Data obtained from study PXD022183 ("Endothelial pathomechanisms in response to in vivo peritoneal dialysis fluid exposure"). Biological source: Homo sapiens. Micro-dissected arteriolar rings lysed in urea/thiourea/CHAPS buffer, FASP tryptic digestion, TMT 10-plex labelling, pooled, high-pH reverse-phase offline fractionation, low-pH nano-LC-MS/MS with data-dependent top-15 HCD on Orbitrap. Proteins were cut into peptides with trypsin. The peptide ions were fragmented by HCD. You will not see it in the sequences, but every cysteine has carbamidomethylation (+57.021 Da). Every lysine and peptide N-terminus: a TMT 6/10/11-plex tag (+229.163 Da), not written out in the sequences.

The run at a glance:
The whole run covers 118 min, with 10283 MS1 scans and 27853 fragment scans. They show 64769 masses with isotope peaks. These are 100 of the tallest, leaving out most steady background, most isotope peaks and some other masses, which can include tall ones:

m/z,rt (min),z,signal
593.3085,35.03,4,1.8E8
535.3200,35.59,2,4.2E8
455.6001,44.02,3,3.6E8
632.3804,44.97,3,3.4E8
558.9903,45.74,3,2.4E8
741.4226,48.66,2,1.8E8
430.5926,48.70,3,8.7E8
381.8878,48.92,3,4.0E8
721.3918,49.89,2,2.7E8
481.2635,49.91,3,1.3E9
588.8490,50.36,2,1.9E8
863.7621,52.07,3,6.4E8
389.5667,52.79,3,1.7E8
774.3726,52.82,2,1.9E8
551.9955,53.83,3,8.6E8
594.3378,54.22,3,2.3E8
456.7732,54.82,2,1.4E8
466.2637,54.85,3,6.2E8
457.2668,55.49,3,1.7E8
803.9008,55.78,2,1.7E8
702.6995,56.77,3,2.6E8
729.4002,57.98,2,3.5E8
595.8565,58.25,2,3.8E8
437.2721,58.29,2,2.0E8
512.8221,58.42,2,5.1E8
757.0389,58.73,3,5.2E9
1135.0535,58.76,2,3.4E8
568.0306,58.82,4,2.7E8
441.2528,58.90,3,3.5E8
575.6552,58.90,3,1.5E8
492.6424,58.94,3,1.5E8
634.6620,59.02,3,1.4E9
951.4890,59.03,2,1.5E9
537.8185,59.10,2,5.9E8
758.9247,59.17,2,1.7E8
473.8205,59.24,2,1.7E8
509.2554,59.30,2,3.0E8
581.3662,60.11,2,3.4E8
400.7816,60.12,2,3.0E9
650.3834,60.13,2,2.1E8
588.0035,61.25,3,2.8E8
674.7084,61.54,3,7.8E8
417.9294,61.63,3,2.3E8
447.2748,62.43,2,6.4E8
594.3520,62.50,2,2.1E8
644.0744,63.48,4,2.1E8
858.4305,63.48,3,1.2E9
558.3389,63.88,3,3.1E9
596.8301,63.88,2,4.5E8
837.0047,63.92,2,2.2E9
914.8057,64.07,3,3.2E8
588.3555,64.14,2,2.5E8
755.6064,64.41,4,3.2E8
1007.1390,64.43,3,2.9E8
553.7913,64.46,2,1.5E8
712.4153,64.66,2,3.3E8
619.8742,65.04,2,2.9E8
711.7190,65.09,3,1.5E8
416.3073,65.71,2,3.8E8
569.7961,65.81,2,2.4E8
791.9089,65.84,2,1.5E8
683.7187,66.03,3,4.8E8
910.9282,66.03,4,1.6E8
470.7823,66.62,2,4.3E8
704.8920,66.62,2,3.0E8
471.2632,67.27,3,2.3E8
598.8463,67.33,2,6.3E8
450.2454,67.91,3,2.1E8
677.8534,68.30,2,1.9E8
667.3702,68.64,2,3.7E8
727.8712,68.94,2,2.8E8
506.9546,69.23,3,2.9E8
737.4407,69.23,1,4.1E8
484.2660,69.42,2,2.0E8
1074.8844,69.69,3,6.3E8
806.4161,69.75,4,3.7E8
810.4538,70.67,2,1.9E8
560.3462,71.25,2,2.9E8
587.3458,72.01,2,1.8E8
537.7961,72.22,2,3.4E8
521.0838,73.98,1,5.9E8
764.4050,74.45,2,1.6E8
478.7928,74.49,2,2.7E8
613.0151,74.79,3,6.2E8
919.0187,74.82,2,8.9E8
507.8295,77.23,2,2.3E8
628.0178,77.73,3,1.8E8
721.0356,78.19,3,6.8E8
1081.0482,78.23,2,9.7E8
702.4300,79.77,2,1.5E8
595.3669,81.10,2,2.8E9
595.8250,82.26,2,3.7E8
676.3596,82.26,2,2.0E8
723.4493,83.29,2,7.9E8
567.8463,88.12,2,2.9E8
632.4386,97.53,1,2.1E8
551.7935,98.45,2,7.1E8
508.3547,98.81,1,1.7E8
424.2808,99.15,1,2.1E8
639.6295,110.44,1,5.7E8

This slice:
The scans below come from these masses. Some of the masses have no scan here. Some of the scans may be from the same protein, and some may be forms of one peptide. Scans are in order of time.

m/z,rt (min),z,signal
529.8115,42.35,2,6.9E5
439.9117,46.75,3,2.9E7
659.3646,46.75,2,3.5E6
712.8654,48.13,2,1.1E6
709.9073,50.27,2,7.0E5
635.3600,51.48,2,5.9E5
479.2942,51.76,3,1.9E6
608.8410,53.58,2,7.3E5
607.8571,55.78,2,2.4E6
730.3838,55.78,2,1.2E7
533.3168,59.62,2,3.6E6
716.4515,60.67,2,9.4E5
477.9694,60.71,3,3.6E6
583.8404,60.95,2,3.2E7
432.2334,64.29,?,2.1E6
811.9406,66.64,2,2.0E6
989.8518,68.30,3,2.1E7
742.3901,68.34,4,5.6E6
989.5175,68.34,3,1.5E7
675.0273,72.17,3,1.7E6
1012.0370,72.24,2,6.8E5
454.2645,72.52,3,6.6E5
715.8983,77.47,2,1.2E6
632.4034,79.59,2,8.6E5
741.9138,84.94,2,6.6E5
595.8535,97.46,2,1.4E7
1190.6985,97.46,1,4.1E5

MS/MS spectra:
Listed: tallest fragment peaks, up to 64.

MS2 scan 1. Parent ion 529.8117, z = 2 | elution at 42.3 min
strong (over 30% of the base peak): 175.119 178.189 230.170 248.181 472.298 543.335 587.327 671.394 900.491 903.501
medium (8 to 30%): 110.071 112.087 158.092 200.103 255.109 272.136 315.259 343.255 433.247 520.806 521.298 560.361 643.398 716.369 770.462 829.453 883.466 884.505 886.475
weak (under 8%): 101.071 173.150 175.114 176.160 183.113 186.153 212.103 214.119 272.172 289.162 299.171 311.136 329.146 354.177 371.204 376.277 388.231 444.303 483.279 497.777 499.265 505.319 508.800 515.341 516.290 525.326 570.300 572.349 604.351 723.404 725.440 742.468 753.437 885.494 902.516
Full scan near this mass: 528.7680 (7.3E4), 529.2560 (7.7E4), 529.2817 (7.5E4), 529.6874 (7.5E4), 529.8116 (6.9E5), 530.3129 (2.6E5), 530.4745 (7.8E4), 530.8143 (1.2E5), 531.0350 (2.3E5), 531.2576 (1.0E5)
Annotated peaks: 175.119 is y1 | 289.162 is y2 | 388.231 is y3 | 516.290 is y4 | 587.327 is y5 | 716.369 is y6 | 343.255 is b1 | 472.298 is b2 | 543.335 is b3 | 671.394 is b4 | 770.462 is b5 | 884.505 is b6 | 158.092 is y1-NH3 | 272.136 is y2-NH3 | 371.204 is y3-NH3 | 499.265 is y4-NH3 | 570.300 is y5-NH3 | 525.326 is b3-H2O | 753.437 is b5-NH3 | 315.259 is a1 | 444.303 is a2 | 515.341 is a3 | 643.398 is a4 | 742.468 is a5 | 520.806 is prec-H2O 2+ | 521.298 is prec-NH3 2+ | 200.103 is int AQ | 214.119 is int VN | 299.171 is int AQV | 311.136 is int EAQ-H2O | 329.146 is int EAQ | 101.071 is immonium Q | 112.087 is immonium R-NH3 | 230.170 is cleaved tag
What it could be:
1) LEAQVNR | 0.99
Protein: Mitochondrial potassium channel (CCDC51, Q96ER9)

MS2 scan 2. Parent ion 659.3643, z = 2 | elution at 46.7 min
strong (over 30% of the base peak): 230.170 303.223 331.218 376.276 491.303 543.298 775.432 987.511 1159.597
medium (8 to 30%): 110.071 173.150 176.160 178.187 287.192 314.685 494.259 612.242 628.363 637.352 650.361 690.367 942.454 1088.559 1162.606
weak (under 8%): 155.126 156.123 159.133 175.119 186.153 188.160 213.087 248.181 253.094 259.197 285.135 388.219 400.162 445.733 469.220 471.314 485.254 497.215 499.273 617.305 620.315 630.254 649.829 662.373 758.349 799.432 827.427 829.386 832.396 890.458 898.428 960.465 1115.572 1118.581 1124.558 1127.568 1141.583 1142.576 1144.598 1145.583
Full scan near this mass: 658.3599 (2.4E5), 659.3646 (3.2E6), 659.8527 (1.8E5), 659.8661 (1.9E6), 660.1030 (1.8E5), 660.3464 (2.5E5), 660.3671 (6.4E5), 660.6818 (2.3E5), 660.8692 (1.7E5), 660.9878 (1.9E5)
Annotated peaks: 376.276 is y1 | 491.303 is y2 | 628.363 is y3 | 775.432 is y4 | 388.219 is y4 2+ | 890.458 is y5 | 445.733 is y5 2+ | 987.511 is y6 | 494.259 is y6 2+ | 331.218 is b1 | 543.298 is b3 | 690.367 is b4 | 827.427 is b5 | 942.454 is b6 | 485.254 is y6-H2O 2+ | 303.223 is a1 | 662.373 is a4 | 799.432 is a5 | 650.361 is prec-H2O 2+ | 213.087 is int PD | 253.094 is int HD | 285.135 is int FH | 400.162 is int DFH | 497.215 is int PDFH | 612.242 is int PDFHD | 110.071 is immonium H | 230.170 is cleaved tag
What it could be:
1) TPDFHDK | 0.99
Protein: Cytochrome c oxidase subunit 7B, mitochondrial (COX7B, P24311)

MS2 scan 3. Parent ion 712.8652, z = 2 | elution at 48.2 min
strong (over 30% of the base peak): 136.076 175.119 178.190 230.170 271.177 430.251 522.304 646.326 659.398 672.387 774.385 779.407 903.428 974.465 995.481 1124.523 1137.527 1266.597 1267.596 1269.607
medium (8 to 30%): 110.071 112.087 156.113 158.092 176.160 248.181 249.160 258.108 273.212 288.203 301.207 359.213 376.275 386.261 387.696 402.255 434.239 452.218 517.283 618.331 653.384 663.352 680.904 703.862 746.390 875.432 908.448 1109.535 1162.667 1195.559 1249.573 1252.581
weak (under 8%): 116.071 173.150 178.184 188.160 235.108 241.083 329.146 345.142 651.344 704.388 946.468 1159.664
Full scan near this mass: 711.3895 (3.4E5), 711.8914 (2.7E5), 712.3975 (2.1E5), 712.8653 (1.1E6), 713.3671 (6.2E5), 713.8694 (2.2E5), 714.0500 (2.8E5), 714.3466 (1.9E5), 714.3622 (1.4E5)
Annotated peaks: 175.119 is y1 | 288.203 is y2 | 522.304 is y4 | 651.344 is y5 | 779.407 is y6 | 908.448 is y7 | 995.481 is y8 | 1124.523 is y9 | 301.207 is b1 | 430.251 is b2 | 517.283 is b3 | 646.326 is b4 | 774.385 is b5 | 903.428 is b6 | 974.465 is b7 | 1137.527 is b8 | 158.092 is y1-NH3 | 271.177 is y2-NH3 | 434.239 is y3-NH3 | 273.212 is a1 | 402.255 is a2 | 618.331 is a4 | 746.390 is a5 | 875.432 is a6 | 946.468 is a7 | 1109.535 is a8 | 703.862 is prec-H2O 2+ | 235.108 is int AY | 258.108 is int EQ | 329.146 is int QEA | 345.142 is int SEQ | 112.087 is immonium R-NH3 | 136.076 is immonium Y | 230.170 is cleaved tag
What it could be:
1) AESEQEAYLR | 0.99
Protein: Diablo IAP-binding mitochondrial protein (DIABLO, Q9NR28)

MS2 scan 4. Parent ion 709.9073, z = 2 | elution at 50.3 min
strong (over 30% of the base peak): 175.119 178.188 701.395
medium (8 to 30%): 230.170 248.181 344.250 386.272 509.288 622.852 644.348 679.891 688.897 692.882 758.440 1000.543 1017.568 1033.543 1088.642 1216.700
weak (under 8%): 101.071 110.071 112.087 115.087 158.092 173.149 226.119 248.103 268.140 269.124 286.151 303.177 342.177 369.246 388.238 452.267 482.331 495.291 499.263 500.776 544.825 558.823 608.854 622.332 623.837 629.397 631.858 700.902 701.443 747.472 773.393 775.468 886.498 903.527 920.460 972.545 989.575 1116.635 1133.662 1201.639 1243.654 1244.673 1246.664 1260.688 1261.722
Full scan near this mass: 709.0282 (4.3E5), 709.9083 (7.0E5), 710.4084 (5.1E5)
Annotated peaks: 175.119 is y1 | 303.177 is y2 | 644.348 is y5 | 773.393 is y6 | 920.460 is y7 | 1033.543 is y8 | 386.272 is b1 | 775.468 is b4 | 388.238 is b4 2+ | 903.527 is b5 | 452.267 is b5 2+ | 1017.568 is b6 | 509.288 is b6 2+ | 1116.635 is b7 | 558.823 is b7 2+ | 622.852 is b8 2+ | 158.092 is y1-NH3 | 286.151 is y2-NH3 | 499.263 is y4-NH3 | 482.331 is b2-NH3 | 629.397 is b3-NH3 | 758.440 is b4-NH3 | 886.498 is b5-NH3 | 1000.543 is b6-NH3 | 500.776 is b6-NH3 2+ | 747.472 is a4 | 989.575 is a6 | 1088.642 is a7 | 700.902 is prec-H2O 2+ | 701.395 is prec-NH3 2+ | 342.177 is int QNV | 101.071 is immonium Q | 112.087 is immonium R-NH3 | 230.170 is cleaved tag
What it could be:
1) RLFEQNVQR | 0.99
Protein: NEDD8-conjugating enzyme Ubc12 (UBE2M, P61081)

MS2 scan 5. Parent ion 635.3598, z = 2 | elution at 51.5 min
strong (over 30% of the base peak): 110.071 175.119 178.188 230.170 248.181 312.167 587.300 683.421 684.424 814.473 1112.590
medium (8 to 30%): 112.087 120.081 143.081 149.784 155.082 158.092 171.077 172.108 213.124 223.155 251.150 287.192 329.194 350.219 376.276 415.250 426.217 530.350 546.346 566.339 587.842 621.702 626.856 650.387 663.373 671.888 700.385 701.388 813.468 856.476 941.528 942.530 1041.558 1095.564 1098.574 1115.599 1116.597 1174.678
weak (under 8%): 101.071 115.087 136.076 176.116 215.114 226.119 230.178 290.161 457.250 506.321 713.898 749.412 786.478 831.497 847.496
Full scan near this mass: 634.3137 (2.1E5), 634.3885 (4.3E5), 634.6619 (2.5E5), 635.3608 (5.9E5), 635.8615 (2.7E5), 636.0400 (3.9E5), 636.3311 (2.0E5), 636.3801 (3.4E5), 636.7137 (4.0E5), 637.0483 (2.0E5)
Annotated peaks: 175.119 is y1 | 329.194 is y3 | 457.250 is y4 | 683.421 is y6 | 287.192 is b1 | 415.250 is b2 | 587.300 is b4 | 700.385 is b5 | 813.468 is b6 | 941.528 is b7 | 158.092 is y1-NH3 | 215.114 is y2-NH3 | 312.167 is y3-NH3 | 101.071 is immonium Q | 112.087 is immonium R-NH3 | 230.170 is cleaved tag
What it could be:
1) GQGDLLQPGR | 0.99
Protein: FYVE, RhoGEF and PH domain-containing protein 5 (FGD5, Q6ZNL6)

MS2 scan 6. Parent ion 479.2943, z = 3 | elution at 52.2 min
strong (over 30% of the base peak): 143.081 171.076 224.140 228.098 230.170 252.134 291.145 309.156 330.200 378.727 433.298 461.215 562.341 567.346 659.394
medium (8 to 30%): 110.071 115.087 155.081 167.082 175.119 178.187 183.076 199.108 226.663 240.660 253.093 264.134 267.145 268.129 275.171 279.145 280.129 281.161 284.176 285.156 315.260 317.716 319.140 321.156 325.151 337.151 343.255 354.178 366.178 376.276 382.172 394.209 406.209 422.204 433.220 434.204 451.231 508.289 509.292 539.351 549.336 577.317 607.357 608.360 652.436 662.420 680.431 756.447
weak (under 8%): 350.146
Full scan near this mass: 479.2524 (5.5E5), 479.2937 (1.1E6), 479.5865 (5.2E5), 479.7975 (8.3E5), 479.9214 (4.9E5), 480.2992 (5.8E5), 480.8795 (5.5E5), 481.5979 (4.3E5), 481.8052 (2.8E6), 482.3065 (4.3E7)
Annotated peaks: 376.276 is y1 | 433.298 is y2 | 562.341 is y3 | 659.394 is y4 | 330.200 is y4 2+ | 756.447 is y5 | 378.727 is y5 2+ | 343.255 is b1 | 240.660 is b2 2+ | 567.346 is b3 | 284.176 is b3 2+ | 680.431 is b4 | 549.336 is b3-H2O | 275.171 is b3-H2O 2+ | 662.420 is b4-H2O | 315.260 is a1 | 539.351 is a3 | 652.436 is a4 | 110.071 is immonium H | 230.170 is cleaved tag
What it could be:
1) IHSLPPEGK | 0.99
Protein: Cytochrome c oxidase subunit 8A, mitochondrial (COX8A, P10176)

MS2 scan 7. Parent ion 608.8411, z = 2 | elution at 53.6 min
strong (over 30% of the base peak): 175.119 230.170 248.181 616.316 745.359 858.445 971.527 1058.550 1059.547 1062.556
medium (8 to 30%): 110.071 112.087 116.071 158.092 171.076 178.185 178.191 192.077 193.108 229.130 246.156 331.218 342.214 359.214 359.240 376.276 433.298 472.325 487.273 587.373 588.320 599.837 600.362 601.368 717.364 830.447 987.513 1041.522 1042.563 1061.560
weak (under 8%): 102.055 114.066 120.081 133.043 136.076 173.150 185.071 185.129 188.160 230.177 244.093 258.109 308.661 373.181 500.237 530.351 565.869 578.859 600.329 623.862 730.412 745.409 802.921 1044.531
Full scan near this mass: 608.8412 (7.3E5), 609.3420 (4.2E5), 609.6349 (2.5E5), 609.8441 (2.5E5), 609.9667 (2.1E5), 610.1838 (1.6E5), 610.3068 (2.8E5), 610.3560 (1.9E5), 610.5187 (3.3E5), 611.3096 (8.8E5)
Annotated peaks: 175.119 is y1 | 246.156 is y2 | 359.240 is y3 | 472.325 is y4 | 601.368 is y5 | 730.412 is y6 | 359.214 is b1 | 487.273 is b2 | 616.316 is b3 | 745.359 is b4 | 858.445 is b5 | 971.527 is b6 | 1042.563 is b7 | 158.092 is y1-NH3 | 229.130 is y2-NH3 | 342.214 is y3-NH3 | 331.218 is a1 | 588.320 is a3 | 717.364 is a4 | 830.447 is a5 | 599.837 is prec-H2O 2+ | 600.329 is prec-NH3 2+ | 185.129 is int LA | 258.109 is int QE | 500.237 is int QEEL | 102.055 is immonium E | 112.087 is immonium R-NH3 | 230.170 is cleaved tag
What it could be:
1) EQEELLAR | 0.99
Protein: Rootletin (CROCC, Q5TZA2)

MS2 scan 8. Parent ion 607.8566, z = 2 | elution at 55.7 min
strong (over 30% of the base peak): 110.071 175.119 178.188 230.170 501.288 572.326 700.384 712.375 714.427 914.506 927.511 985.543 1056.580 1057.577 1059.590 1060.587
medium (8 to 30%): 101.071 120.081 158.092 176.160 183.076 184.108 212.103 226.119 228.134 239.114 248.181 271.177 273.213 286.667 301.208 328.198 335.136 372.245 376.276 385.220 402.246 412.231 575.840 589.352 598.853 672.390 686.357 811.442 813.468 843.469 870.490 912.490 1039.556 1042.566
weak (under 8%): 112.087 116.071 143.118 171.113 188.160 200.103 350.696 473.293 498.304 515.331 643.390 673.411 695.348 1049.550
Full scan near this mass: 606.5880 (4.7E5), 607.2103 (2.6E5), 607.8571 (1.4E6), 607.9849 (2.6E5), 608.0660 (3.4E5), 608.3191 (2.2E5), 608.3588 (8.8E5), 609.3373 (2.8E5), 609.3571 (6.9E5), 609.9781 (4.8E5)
Annotated peaks: 175.119 is y1 | 402.246 is y4 | 515.331 is y5 | 643.390 is y6 | 714.427 is y7 | 843.469 is y8 | 914.506 is y9 | 301.208 is b1 | 372.245 is b2 | 501.288 is b3 | 572.326 is b4 | 700.384 is b5 | 813.468 is b6 | 870.490 is b7 | 927.511 is b8 | 158.092 is y1-NH3 | 271.177 is y2-NH3 | 328.198 is y3-NH3 | 385.220 is y4-NH3 | 498.304 is y5-NH3 | 273.213 is a1 | 473.293 is a3 | 672.390 is a5 | 598.853 is prec-H2O 2+ | 228.134 is int LGG | 101.071 is immonium Q | 112.087 is immonium R-NH3 | 230.170 is cleaved tag
What it could be:
1) AAEAQLGGLR | 0.99
Protein: Rootletin (CROCC, Q5TZA2)

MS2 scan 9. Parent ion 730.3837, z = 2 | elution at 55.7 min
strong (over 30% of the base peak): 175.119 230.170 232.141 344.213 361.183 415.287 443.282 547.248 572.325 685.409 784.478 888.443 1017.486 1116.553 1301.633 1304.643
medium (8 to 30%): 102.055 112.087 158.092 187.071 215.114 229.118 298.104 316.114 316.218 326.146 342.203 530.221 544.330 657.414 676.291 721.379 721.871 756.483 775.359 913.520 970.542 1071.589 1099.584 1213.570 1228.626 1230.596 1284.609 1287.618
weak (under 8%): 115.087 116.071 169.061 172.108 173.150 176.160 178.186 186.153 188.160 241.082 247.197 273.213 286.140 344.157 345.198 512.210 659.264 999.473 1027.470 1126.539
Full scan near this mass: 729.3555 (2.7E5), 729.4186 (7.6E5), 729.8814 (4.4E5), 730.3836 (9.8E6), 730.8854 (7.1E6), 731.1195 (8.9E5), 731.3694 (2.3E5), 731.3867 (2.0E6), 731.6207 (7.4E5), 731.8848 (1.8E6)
Annotated peaks: 175.119 is y1 | 232.141 is y2 | 361.183 is y3 | 547.248 is y5 | 676.291 is y6 | 775.359 is y7 | 888.443 is y8 | 1017.486 is y9 | 1116.553 is y10 | 344.213 is b1 | 443.282 is b2 | 572.325 is b3 | 685.409 is b4 | 784.478 is b5 | 913.520 is b6 | 970.542 is b7 | 1099.584 is b8 | 1228.626 is b9 | 158.092 is y1-NH3 | 215.114 is y2-NH3 | 344.157 is y3-NH3 | 530.221 is y5-NH3 | 659.264 is y6-NH3 | 999.473 is y9-H2O | 316.218 is a1 | 415.287 is a2 | 544.330 is a3 | 657.414 is a4 | 756.483 is a5 | 1071.589 is a8 | 721.379 is prec-H2O 2+ | 721.871 is prec-NH3 2+ | 169.061 is int EG-H2O | 187.071 is int EG | 229.118 is int VE | 286.140 is int VEG | 298.104 is int EGE-H2O | 316.114 is int EGE | 342.203 is int VEL | 102.055 is immonium E | 112.087 is immonium R-NH3 | 230.170 is cleaved tag
What it could be:
1) NVELVEGEEGR | 0.99
Protein: Hexokinase-2 (HK2, P52789)

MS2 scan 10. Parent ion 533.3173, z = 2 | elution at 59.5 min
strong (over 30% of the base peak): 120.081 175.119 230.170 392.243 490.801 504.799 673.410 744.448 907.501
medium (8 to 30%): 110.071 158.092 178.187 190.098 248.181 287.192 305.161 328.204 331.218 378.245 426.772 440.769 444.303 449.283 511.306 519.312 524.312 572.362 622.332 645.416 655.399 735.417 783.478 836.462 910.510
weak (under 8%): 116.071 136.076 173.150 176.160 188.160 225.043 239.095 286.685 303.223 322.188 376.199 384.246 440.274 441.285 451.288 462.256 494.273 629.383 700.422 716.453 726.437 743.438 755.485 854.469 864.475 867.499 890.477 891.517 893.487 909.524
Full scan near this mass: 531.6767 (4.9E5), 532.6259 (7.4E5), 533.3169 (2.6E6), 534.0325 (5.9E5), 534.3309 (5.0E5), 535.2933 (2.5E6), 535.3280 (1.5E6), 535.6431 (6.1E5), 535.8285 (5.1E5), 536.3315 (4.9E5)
Annotated peaks: 175.119 is y1 | 322.188 is y2 | 494.273 is y4 | 622.332 is y5 | 735.417 is y6 | 331.218 is b1 | 444.303 is b2 | 572.362 is b3 | 673.410 is b4 | 744.448 is b5 | 891.517 is b6 | 158.092 is y1-NH3 | 305.161 is y2-NH3 | 376.199 is y3-NH3 | 655.399 is b4-H2O | 726.437 is b5-H2O | 303.223 is a1 | 645.416 is a4 | 716.453 is a5 | 524.312 is prec-H2O 2+ | 120.081 is immonium F | 230.170 is cleaved tag
What it could be:
1) TIQTAFR | 0.99
Protein: IQ motif and SEC7 domain-containing protein 2 (IQSEC2, Q5JU85) (or a close relative)

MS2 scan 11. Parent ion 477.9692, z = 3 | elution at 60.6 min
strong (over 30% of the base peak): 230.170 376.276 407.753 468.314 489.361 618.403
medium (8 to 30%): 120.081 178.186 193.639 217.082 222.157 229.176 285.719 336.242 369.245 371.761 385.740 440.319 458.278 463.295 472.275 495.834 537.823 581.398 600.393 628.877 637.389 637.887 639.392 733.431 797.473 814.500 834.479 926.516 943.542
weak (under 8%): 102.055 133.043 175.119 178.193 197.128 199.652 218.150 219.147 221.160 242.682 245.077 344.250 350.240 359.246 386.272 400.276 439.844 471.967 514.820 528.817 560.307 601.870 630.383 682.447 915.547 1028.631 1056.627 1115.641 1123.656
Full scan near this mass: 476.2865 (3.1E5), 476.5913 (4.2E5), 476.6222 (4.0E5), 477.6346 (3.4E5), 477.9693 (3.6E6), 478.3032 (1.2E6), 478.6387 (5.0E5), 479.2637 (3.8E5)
Annotated peaks: 376.276 is y1 | 489.361 is y2 | 618.403 is y3 | 733.431 is y4 | 834.479 is y5 | 386.272 is b1 | 193.639 is b1 2+ | 350.240 is b4 2+ | 814.500 is b5 | 407.753 is b5 2+ | 943.542 is b6 | 472.275 is b6 2+ | 1056.627 is b7 | 528.817 is b7 2+ | 359.246 is y1-NH3 | 600.393 is y3-H2O | 468.314 is b2-NH3 | 581.398 is b3-NH3 | 682.447 is b4-NH3 | 797.473 is b5-NH3 | 926.516 is b6-NH3 | 915.547 is a6 | 1028.631 is a7 | 471.967 is prec-H2O 3+ | 217.082 is int TD | 245.077 is int DE | 102.055 is immonium E | 230.170 is cleaved tag
What it could be:
1) RVLTDELK | 0.99
Protein: Transforming growth factor-beta-induced protein ig-h3 (TGFBI, Q15582)

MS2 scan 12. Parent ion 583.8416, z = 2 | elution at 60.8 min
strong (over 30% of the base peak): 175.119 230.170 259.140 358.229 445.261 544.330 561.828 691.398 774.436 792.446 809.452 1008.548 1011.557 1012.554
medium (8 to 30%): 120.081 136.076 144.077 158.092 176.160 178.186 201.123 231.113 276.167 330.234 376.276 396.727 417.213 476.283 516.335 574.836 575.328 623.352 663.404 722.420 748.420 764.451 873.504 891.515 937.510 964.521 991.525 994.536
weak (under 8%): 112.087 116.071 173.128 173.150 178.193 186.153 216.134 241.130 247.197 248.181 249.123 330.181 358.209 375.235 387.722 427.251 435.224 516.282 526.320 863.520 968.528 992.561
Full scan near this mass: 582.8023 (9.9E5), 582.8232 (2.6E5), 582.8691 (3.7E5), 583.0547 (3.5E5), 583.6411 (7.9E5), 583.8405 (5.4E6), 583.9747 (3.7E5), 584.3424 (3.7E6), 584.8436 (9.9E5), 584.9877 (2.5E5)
Annotated peaks: 175.119 is y1 | 276.167 is y2 | 375.235 is y3 | 476.283 is y4 | 623.352 is y5 | 722.420 is y6 | 809.452 is y7 | 358.229 is b1 | 445.261 is b2 | 544.330 is b3 | 691.398 is b4 | 792.446 is b5 | 891.515 is b6 | 992.561 is b7 | 158.092 is y1-NH3 | 259.140 is y2-NH3 | 358.209 is y3-NH3 | 427.251 is b2-H2O | 526.320 is b3-H2O | 774.436 is b5-H2O | 873.504 is b6-H2O | 330.234 is a1 | 516.335 is a3 | 663.404 is a4 | 764.451 is a5 | 863.520 is a6 | 574.836 is prec-H2O 2+ | 575.328 is prec-NH3 2+ | 173.128 is int TV-CO | 201.123 is int TV | 231.113 is int FT-H2O | 249.123 is int FT | 435.224 is int SVFT | 112.087 is immonium R-NH3 | 120.081 is immonium F | 230.170 is cleaved tag
What it could be:
1) QSVFTVTR | 0.99
Protein: Complement C1q subcomponent subunit C (C1QC, P02747)

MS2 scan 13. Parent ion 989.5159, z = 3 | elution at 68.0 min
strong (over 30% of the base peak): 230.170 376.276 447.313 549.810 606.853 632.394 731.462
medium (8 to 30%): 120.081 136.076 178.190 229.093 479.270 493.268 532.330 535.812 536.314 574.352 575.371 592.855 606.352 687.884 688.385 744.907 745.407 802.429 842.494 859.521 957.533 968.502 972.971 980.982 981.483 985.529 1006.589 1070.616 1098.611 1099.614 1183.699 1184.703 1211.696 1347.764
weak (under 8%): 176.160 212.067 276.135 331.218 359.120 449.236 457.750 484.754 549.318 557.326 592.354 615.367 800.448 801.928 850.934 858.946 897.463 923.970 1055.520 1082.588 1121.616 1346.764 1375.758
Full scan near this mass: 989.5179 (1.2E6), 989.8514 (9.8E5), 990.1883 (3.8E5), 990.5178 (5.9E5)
Annotated peaks: 376.276 is y1 | 447.313 is y2 | 575.371 is y3 | 632.394 is y4 | 731.462 is y5 | 859.521 is y6 | 1006.589 is y7 | 1121.616 is y8 | 331.218 is b1 | 574.352 is b3 | 800.448 is b5 | 457.750 is b6 2+ | 985.529 is b7 | 493.268 is b7 2+ | 1098.611 is b8 | 549.810 is b8 2+ | 1211.696 is b9 | 606.352 is b9 2+ | 687.884 is b10 2+ | 744.907 is b11 2+ | 801.928 is b12 2+ | 858.946 is b13 2+ | 980.982 is b15 2+ | 615.367 is y4-NH3 | 842.494 is y6-NH3 | 557.326 is b3-NH3 | 897.463 is b6-NH3 | 449.236 is b6-NH3 2+ | 968.502 is b7-NH3 | 484.754 is b7-NH3 2+ | 957.533 is a7 | 1070.616 is a8 | 1183.699 is a9 | 229.093 is int NN | 276.135 is int FQ | 359.120 is int NED | 120.081 is immonium F | 136.076 is immonium Y | 230.170 is cleaved tag | 606.853 is b9 2+ M+1 | 688.385 is b10 2+ M+1 | 745.407 is b11 2+ M+1 | 802.429 is b12 2+ M+1 | 981.483 is b15 2+ M+1 | 1099.614 is b8 M+1 | 1184.703 is a9 M+1
What it could be:
1) TSRPENAIIYNNNEDFQVGQAK | 0.99
Protein: Transketolase (TKT, P29401)

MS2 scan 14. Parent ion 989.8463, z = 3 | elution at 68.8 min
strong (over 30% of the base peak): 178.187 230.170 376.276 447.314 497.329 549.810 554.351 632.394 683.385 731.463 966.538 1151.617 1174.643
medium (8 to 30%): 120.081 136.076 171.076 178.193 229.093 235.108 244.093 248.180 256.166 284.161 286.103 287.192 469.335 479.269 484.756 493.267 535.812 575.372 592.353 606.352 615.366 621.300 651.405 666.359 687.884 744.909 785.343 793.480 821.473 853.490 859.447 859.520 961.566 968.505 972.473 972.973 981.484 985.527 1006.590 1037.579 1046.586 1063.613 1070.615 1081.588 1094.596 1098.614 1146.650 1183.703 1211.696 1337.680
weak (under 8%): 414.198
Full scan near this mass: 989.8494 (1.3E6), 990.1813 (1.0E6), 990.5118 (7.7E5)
Compared with scan 13, the neutral mass is about 0.99 Da heavier. Recurring here: scan 13's b11 2+, y1, y2, y3, y4, y5, y6 and y7. Shifted by that mass, divided by the ion's charge: scan 13's b13 2+ to 859.447, b15 2+ to 981.484.
Annotated peaks: 376.276 is y1 | 447.314 is y2 | 575.372 is y3 | 632.394 is y4 | 731.463 is y5 | 859.520 is y6 | 1006.590 is y7 | 985.527 is b7 | 493.267 is b7 2+ | 1098.614 is b8 | 549.810 is b8 2+ | 1211.696 is b9 | 606.352 is b9 2+ | 687.884 is b10 2+ | 744.909 is b11 2+ | 859.447 is b13 2+ | 981.484 is b15 2+ | 615.366 is y4-NH3 | 968.505 is b7-NH3 | 484.756 is b7-NH3 2+ | 1081.588 is b8-NH3 | 972.473 is b15-H2O 2+ | 1070.615 is a8 | 1183.703 is a9 | 120.081 is immonium F | 136.076 is immonium Y | 230.170 is cleaved tag | 972.973 is b15-H2O 2+ M+1
What it could be:
1) TSRPENAIIYNNN(deam)EDFQVGQAK | 0.55
2) TSRPENAIIYNN(deam)NEDFQVGQAK | 0.40
Too few site-determining ions to place the modification firmly.
Protein: Transketolase (TKT, P29401)

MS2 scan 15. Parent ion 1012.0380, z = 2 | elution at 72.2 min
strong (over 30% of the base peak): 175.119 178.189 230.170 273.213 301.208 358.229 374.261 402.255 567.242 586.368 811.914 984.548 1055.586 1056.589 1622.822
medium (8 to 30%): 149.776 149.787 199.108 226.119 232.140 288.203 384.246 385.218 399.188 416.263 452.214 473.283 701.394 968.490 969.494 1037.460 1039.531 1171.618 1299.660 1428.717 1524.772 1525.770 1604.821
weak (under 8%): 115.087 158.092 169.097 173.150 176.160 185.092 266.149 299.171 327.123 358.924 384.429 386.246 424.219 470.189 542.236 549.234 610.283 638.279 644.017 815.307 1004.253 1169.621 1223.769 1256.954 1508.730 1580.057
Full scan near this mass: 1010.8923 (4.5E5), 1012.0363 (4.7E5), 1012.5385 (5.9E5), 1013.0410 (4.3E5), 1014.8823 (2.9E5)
Annotated peaks: 175.119 is y1 | 288.203 is y2 | 473.283 is y4 | 586.368 is y5 | 701.394 is y6 | 984.548 is y9 | 1055.586 is y10 | 1299.660 is y12 | 1524.772 is y14 | 301.208 is b1 | 402.255 is b2 | 968.490 is b7 | 1039.531 is b8 | 158.092 is y1-NH3 | 385.218 is y3-NH3 | 384.246 is b2-H2O | 273.213 is a1 | 374.261 is a2 | 169.097 is int AP | 185.092 is int PS | 199.108 is int TP | 226.119 is int PQ | 299.171 is int IAN | 399.188 is int PSVD | 424.219 is int TPPQ | 452.214 is int PPQE | 470.189 is int PQED | 567.242 is int PPQED | 638.279 is int PPQEDA | 230.170 is cleaved tag | 1525.770 is y14 M+1
What it could be:
1) ATPPQEDAPSVDIANIR | 0.99
Protein: Transketolase (TKT, P29401)

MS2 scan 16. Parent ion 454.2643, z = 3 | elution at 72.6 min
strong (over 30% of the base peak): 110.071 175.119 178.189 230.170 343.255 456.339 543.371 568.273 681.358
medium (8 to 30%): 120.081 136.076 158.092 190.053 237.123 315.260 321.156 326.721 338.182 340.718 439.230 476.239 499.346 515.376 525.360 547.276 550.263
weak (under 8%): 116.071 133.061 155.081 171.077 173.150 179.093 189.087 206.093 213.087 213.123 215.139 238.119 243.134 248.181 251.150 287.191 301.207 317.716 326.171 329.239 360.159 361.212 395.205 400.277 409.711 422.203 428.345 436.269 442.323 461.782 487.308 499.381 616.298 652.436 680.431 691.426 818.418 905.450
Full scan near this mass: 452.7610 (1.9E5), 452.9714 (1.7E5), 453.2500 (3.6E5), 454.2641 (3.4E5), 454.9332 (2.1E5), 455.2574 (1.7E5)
Annotated peaks: 175.119 is y1 | 338.182 is y2 | 439.230 is y3 | 568.273 is y4 | 681.358 is y5 | 818.418 is y6 | 409.711 is y6 2+ | 905.450 is y7 | 343.255 is b1 | 456.339 is b2 | 543.371 is b3 | 680.431 is b4 | 340.718 is b4 2+ | 461.782 is b6 2+ | 158.092 is y1-NH3 | 321.156 is y2-NH3 | 422.203 is y3-NH3 | 550.263 is y4-H2O | 525.360 is b3-H2O | 315.260 is a1 | 428.345 is a2 | 515.376 is a3 | 652.436 is a4 | 215.139 is int LE-CO | 243.134 is int LE | 251.150 is int HL | 110.071 is immonium H | 136.076 is immonium Y | 230.170 is cleaved tag
What it could be:
1) ILSHLETYR | 0.99
Protein: Cytochrome c oxidase subunit 8A, mitochondrial (COX8A, P10176)

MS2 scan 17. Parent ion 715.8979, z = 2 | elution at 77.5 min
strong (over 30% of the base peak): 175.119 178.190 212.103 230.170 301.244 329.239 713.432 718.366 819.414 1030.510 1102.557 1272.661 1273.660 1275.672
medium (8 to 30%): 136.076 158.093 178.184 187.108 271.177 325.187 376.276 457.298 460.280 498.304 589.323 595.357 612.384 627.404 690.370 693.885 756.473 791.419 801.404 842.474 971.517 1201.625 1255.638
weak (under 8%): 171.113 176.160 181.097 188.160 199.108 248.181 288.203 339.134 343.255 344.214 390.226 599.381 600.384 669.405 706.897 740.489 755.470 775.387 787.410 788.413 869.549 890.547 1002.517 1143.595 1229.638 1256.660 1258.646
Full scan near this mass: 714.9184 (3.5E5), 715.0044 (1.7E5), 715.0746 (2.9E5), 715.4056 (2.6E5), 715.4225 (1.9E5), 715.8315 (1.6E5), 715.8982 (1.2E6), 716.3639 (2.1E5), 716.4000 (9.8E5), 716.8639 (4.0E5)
Annotated peaks: 175.119 is y1 | 288.203 is y2 | 612.384 is y5 | 713.432 is y6 | 842.474 is y7 | 971.517 is y8 | 1102.557 is y9 | 329.239 is b1 | 460.280 is b2 | 589.323 is b3 | 718.366 is b4 | 819.414 is b5 | 1030.510 is b7 | 1143.595 is b8 | 158.093 is y1-NH3 | 271.177 is y2-NH3 | 498.304 is y4-NH3 | 595.357 is y5-NH3 | 801.404 is b5-H2O | 301.244 is a1 | 690.370 is a4 | 791.419 is a5 | 1002.517 is a7 | 706.897 is prec-H2O 2+ | 171.113 is int TP-CO | 181.097 is int TP-H2O | 199.108 is int TP | 212.103 is int PN | 325.187 is int PNI | 230.170 is cleaved tag
What it could be:
1) VMEETPNILR | 0.99
Protein: Rab11 family-interacting protein 1 (RAB11FIP1, Q6WKZ4)

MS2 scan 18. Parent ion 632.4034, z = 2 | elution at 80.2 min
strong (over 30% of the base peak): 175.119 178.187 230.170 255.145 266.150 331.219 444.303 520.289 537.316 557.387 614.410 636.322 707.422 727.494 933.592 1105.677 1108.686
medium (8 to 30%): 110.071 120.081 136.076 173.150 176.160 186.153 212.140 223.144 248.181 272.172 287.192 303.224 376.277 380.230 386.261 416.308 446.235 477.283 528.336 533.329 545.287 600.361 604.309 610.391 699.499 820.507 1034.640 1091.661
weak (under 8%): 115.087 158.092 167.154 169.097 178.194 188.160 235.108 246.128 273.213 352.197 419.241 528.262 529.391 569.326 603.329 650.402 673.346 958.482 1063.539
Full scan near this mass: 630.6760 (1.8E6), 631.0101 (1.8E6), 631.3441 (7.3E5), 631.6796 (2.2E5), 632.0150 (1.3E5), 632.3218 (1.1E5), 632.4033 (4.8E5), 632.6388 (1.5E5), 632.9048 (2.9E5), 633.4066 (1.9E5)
Annotated peaks: 175.119 is y1 | 272.172 is y2 | 537.316 is y5 | 650.402 is y6 | 707.422 is y7 | 820.507 is y8 | 933.592 is y9 | 331.219 is b1 | 444.303 is b2 | 557.387 is b3 | 614.410 is b4 | 727.494 is b5 | 158.092 is y1-NH3 | 255.145 is y2-NH3 | 520.289 is y5-NH3 | 303.224 is a1 | 416.308 is a2 | 529.391 is a3 | 699.499 is a5 | 169.097 is int PA | 266.150 is int PPA | 230.170 is cleaved tag
What it could be:
1) TLIGIPPAPR | 0.99
Protein: Stress-70 protein, mitochondrial (HSPA9, P38646)

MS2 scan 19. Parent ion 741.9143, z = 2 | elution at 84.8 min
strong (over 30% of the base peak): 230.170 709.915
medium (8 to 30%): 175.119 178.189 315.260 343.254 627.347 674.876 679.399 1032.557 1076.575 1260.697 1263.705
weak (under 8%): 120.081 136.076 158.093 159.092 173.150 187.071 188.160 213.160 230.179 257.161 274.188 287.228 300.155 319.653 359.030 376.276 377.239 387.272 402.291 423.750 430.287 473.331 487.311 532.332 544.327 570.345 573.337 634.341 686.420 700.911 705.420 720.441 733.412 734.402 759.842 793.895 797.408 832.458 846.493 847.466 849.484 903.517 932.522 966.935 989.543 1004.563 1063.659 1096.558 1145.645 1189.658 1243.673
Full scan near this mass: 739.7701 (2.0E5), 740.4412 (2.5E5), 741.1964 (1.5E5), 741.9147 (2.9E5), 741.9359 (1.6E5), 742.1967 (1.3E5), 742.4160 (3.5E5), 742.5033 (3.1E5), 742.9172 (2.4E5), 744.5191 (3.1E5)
Annotated peaks: 175.119 is y1 | 274.188 is y2 | 387.272 is y3 | 573.337 is y5 | 686.420 is y6 | 849.484 is y7 | 343.254 is b1 | 430.287 is b2 | 487.311 is b3 | 634.341 is b4 | 797.408 is b5 | 1096.558 is b8 | 158.093 is y1-NH3 | 257.161 is y2-NH3 | 832.458 is y7-NH3 | 932.522 is y8-CH4SO | 989.543 is y9-CH4SO | 1076.575 is y10-CH4SO | 570.345 is b4-CH4SO | 733.412 is b5-CH4SO | 846.493 is b6-CH4SO | 903.517 is b7-CH4SO | 1032.557 is b8-CH4SO | 1145.645 is b9-CH4SO | 315.260 is a1 | 402.291 is a2 | 709.915 is prec-CH4SO 2+ | 136.076 is immonium Y | 230.170 is cleaved tag
What it could be:
1) ISGM(ox)YLGEIVR | 0.99
Protein: Hexokinase-2 (HK2, P52789) (or a close relative)

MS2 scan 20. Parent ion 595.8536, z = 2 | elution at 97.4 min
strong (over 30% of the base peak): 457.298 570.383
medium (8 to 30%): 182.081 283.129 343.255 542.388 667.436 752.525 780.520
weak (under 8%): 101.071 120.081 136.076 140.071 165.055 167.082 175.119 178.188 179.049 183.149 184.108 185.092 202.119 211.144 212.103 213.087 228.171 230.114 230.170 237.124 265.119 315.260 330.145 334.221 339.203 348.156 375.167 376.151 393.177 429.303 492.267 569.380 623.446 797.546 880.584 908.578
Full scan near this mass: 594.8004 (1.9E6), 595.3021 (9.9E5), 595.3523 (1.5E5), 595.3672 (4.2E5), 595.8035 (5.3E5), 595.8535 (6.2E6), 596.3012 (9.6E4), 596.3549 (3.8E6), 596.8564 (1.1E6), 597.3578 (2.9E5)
Annotated peaks: 182.081 is y1 | 283.129 is y2 | 343.255 is b1 | 457.298 is b2 | 570.383 is b3 | 667.436 is b4 | 780.520 is b5 | 908.578 is b6 | 265.119 is y2-H2O | 393.177 is y3-H2O | 315.260 is a1 | 429.303 is a2 | 542.388 is a3 | 752.525 is a5 | 880.584 is a6 | 183.149 is int LP-CO | 202.119 is int QT-CO | 211.144 is int LP | 212.103 is int QT-H2O | 230.114 is int QT | 339.203 is int PIQ | 101.071 is immonium Q | 136.076 is immonium Y | 230.170 is cleaved tag
What it could be:
1) INLPIQTY | 0.99
Protein: Desmin (DES, P17661)

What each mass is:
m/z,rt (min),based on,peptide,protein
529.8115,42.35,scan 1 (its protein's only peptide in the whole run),LEAQVNR,CCDC51 (rests on one peptide)
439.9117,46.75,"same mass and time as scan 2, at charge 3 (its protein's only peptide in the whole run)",TPDFHDK,COX7B (rests on one peptide)
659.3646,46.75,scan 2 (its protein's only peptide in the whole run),TPDFHDK,COX7B (rests on one peptide)
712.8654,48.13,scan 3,AESEQEAYLR,DIABLO
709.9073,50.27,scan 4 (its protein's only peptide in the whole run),RLFEQNVQR,UBE2M (rests on one peptide)
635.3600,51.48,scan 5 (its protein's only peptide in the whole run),GQGDLLQPGR,FGD5 (rests on one peptide)
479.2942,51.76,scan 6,IHSLPPEGK,COX8A
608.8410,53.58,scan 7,EQEELLAR,CROCC
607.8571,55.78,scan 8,AAEAQLGGLR,CROCC
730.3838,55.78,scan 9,NVELVEGEEGR,HK2
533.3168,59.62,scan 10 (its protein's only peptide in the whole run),TIQTAFR,IQSEC2 (or a close relative) (rests on one peptide)
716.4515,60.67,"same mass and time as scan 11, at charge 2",RVLTDELK,TGFBI
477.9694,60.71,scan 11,RVLTDELK,TGFBI
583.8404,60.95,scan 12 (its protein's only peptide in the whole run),QSVFTVTR,C1QC (rests on one peptide)
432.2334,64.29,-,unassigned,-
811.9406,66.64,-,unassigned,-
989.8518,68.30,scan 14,TSRPENAIIYNNN(deam)EDFQVGQAK (site uncertain),TKT
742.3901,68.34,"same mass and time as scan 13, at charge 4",TSRPENAIIYNNNEDFQVGQAK,TKT
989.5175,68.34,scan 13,TSRPENAIIYNNNEDFQVGQAK,TKT
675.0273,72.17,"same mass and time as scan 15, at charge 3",ATPPQEDAPSVDIANIR,TKT
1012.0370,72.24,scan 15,ATPPQEDAPSVDIANIR,TKT
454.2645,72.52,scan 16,ILSHLETYR,COX8A
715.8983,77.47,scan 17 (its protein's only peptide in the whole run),VMEETPNILR,RAB11FIP1 (rests on one peptide)
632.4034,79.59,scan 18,TLIGIPPAPR,HSPA9
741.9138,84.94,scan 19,ISGM(ox)YLGEIVR,HK2 (or a close relative)
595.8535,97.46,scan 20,INLPIQTY,DES
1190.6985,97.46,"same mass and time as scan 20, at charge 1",INLPIQTY,DES

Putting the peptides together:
- Scans 6 and 16: 2 peptides of Cytochrome c oxidase subunit 8A, mitochondrial (COX8A, P10176). These scans cover residues 26-34 and 58-66 of its 69 residues.
- Scans 7 and 8: 2 peptides of Rootletin (CROCC, Q5TZA2). These scans cover residues 1023-1030 and 1428-1437 of its 2017 residues.
- Scans 9 and 19: 2 peptides of Hexokinase-2 (HK2, P52789). These scans cover residues 692-702 and 745-755 of its 917 residues. 1 of the peptides could also come from a close relative.
- Scans 13, 14 and 15: 2 peptides of Transketolase (TKT, P29401). These scans cover residues 286-302 and 472-493 of its 623 residues.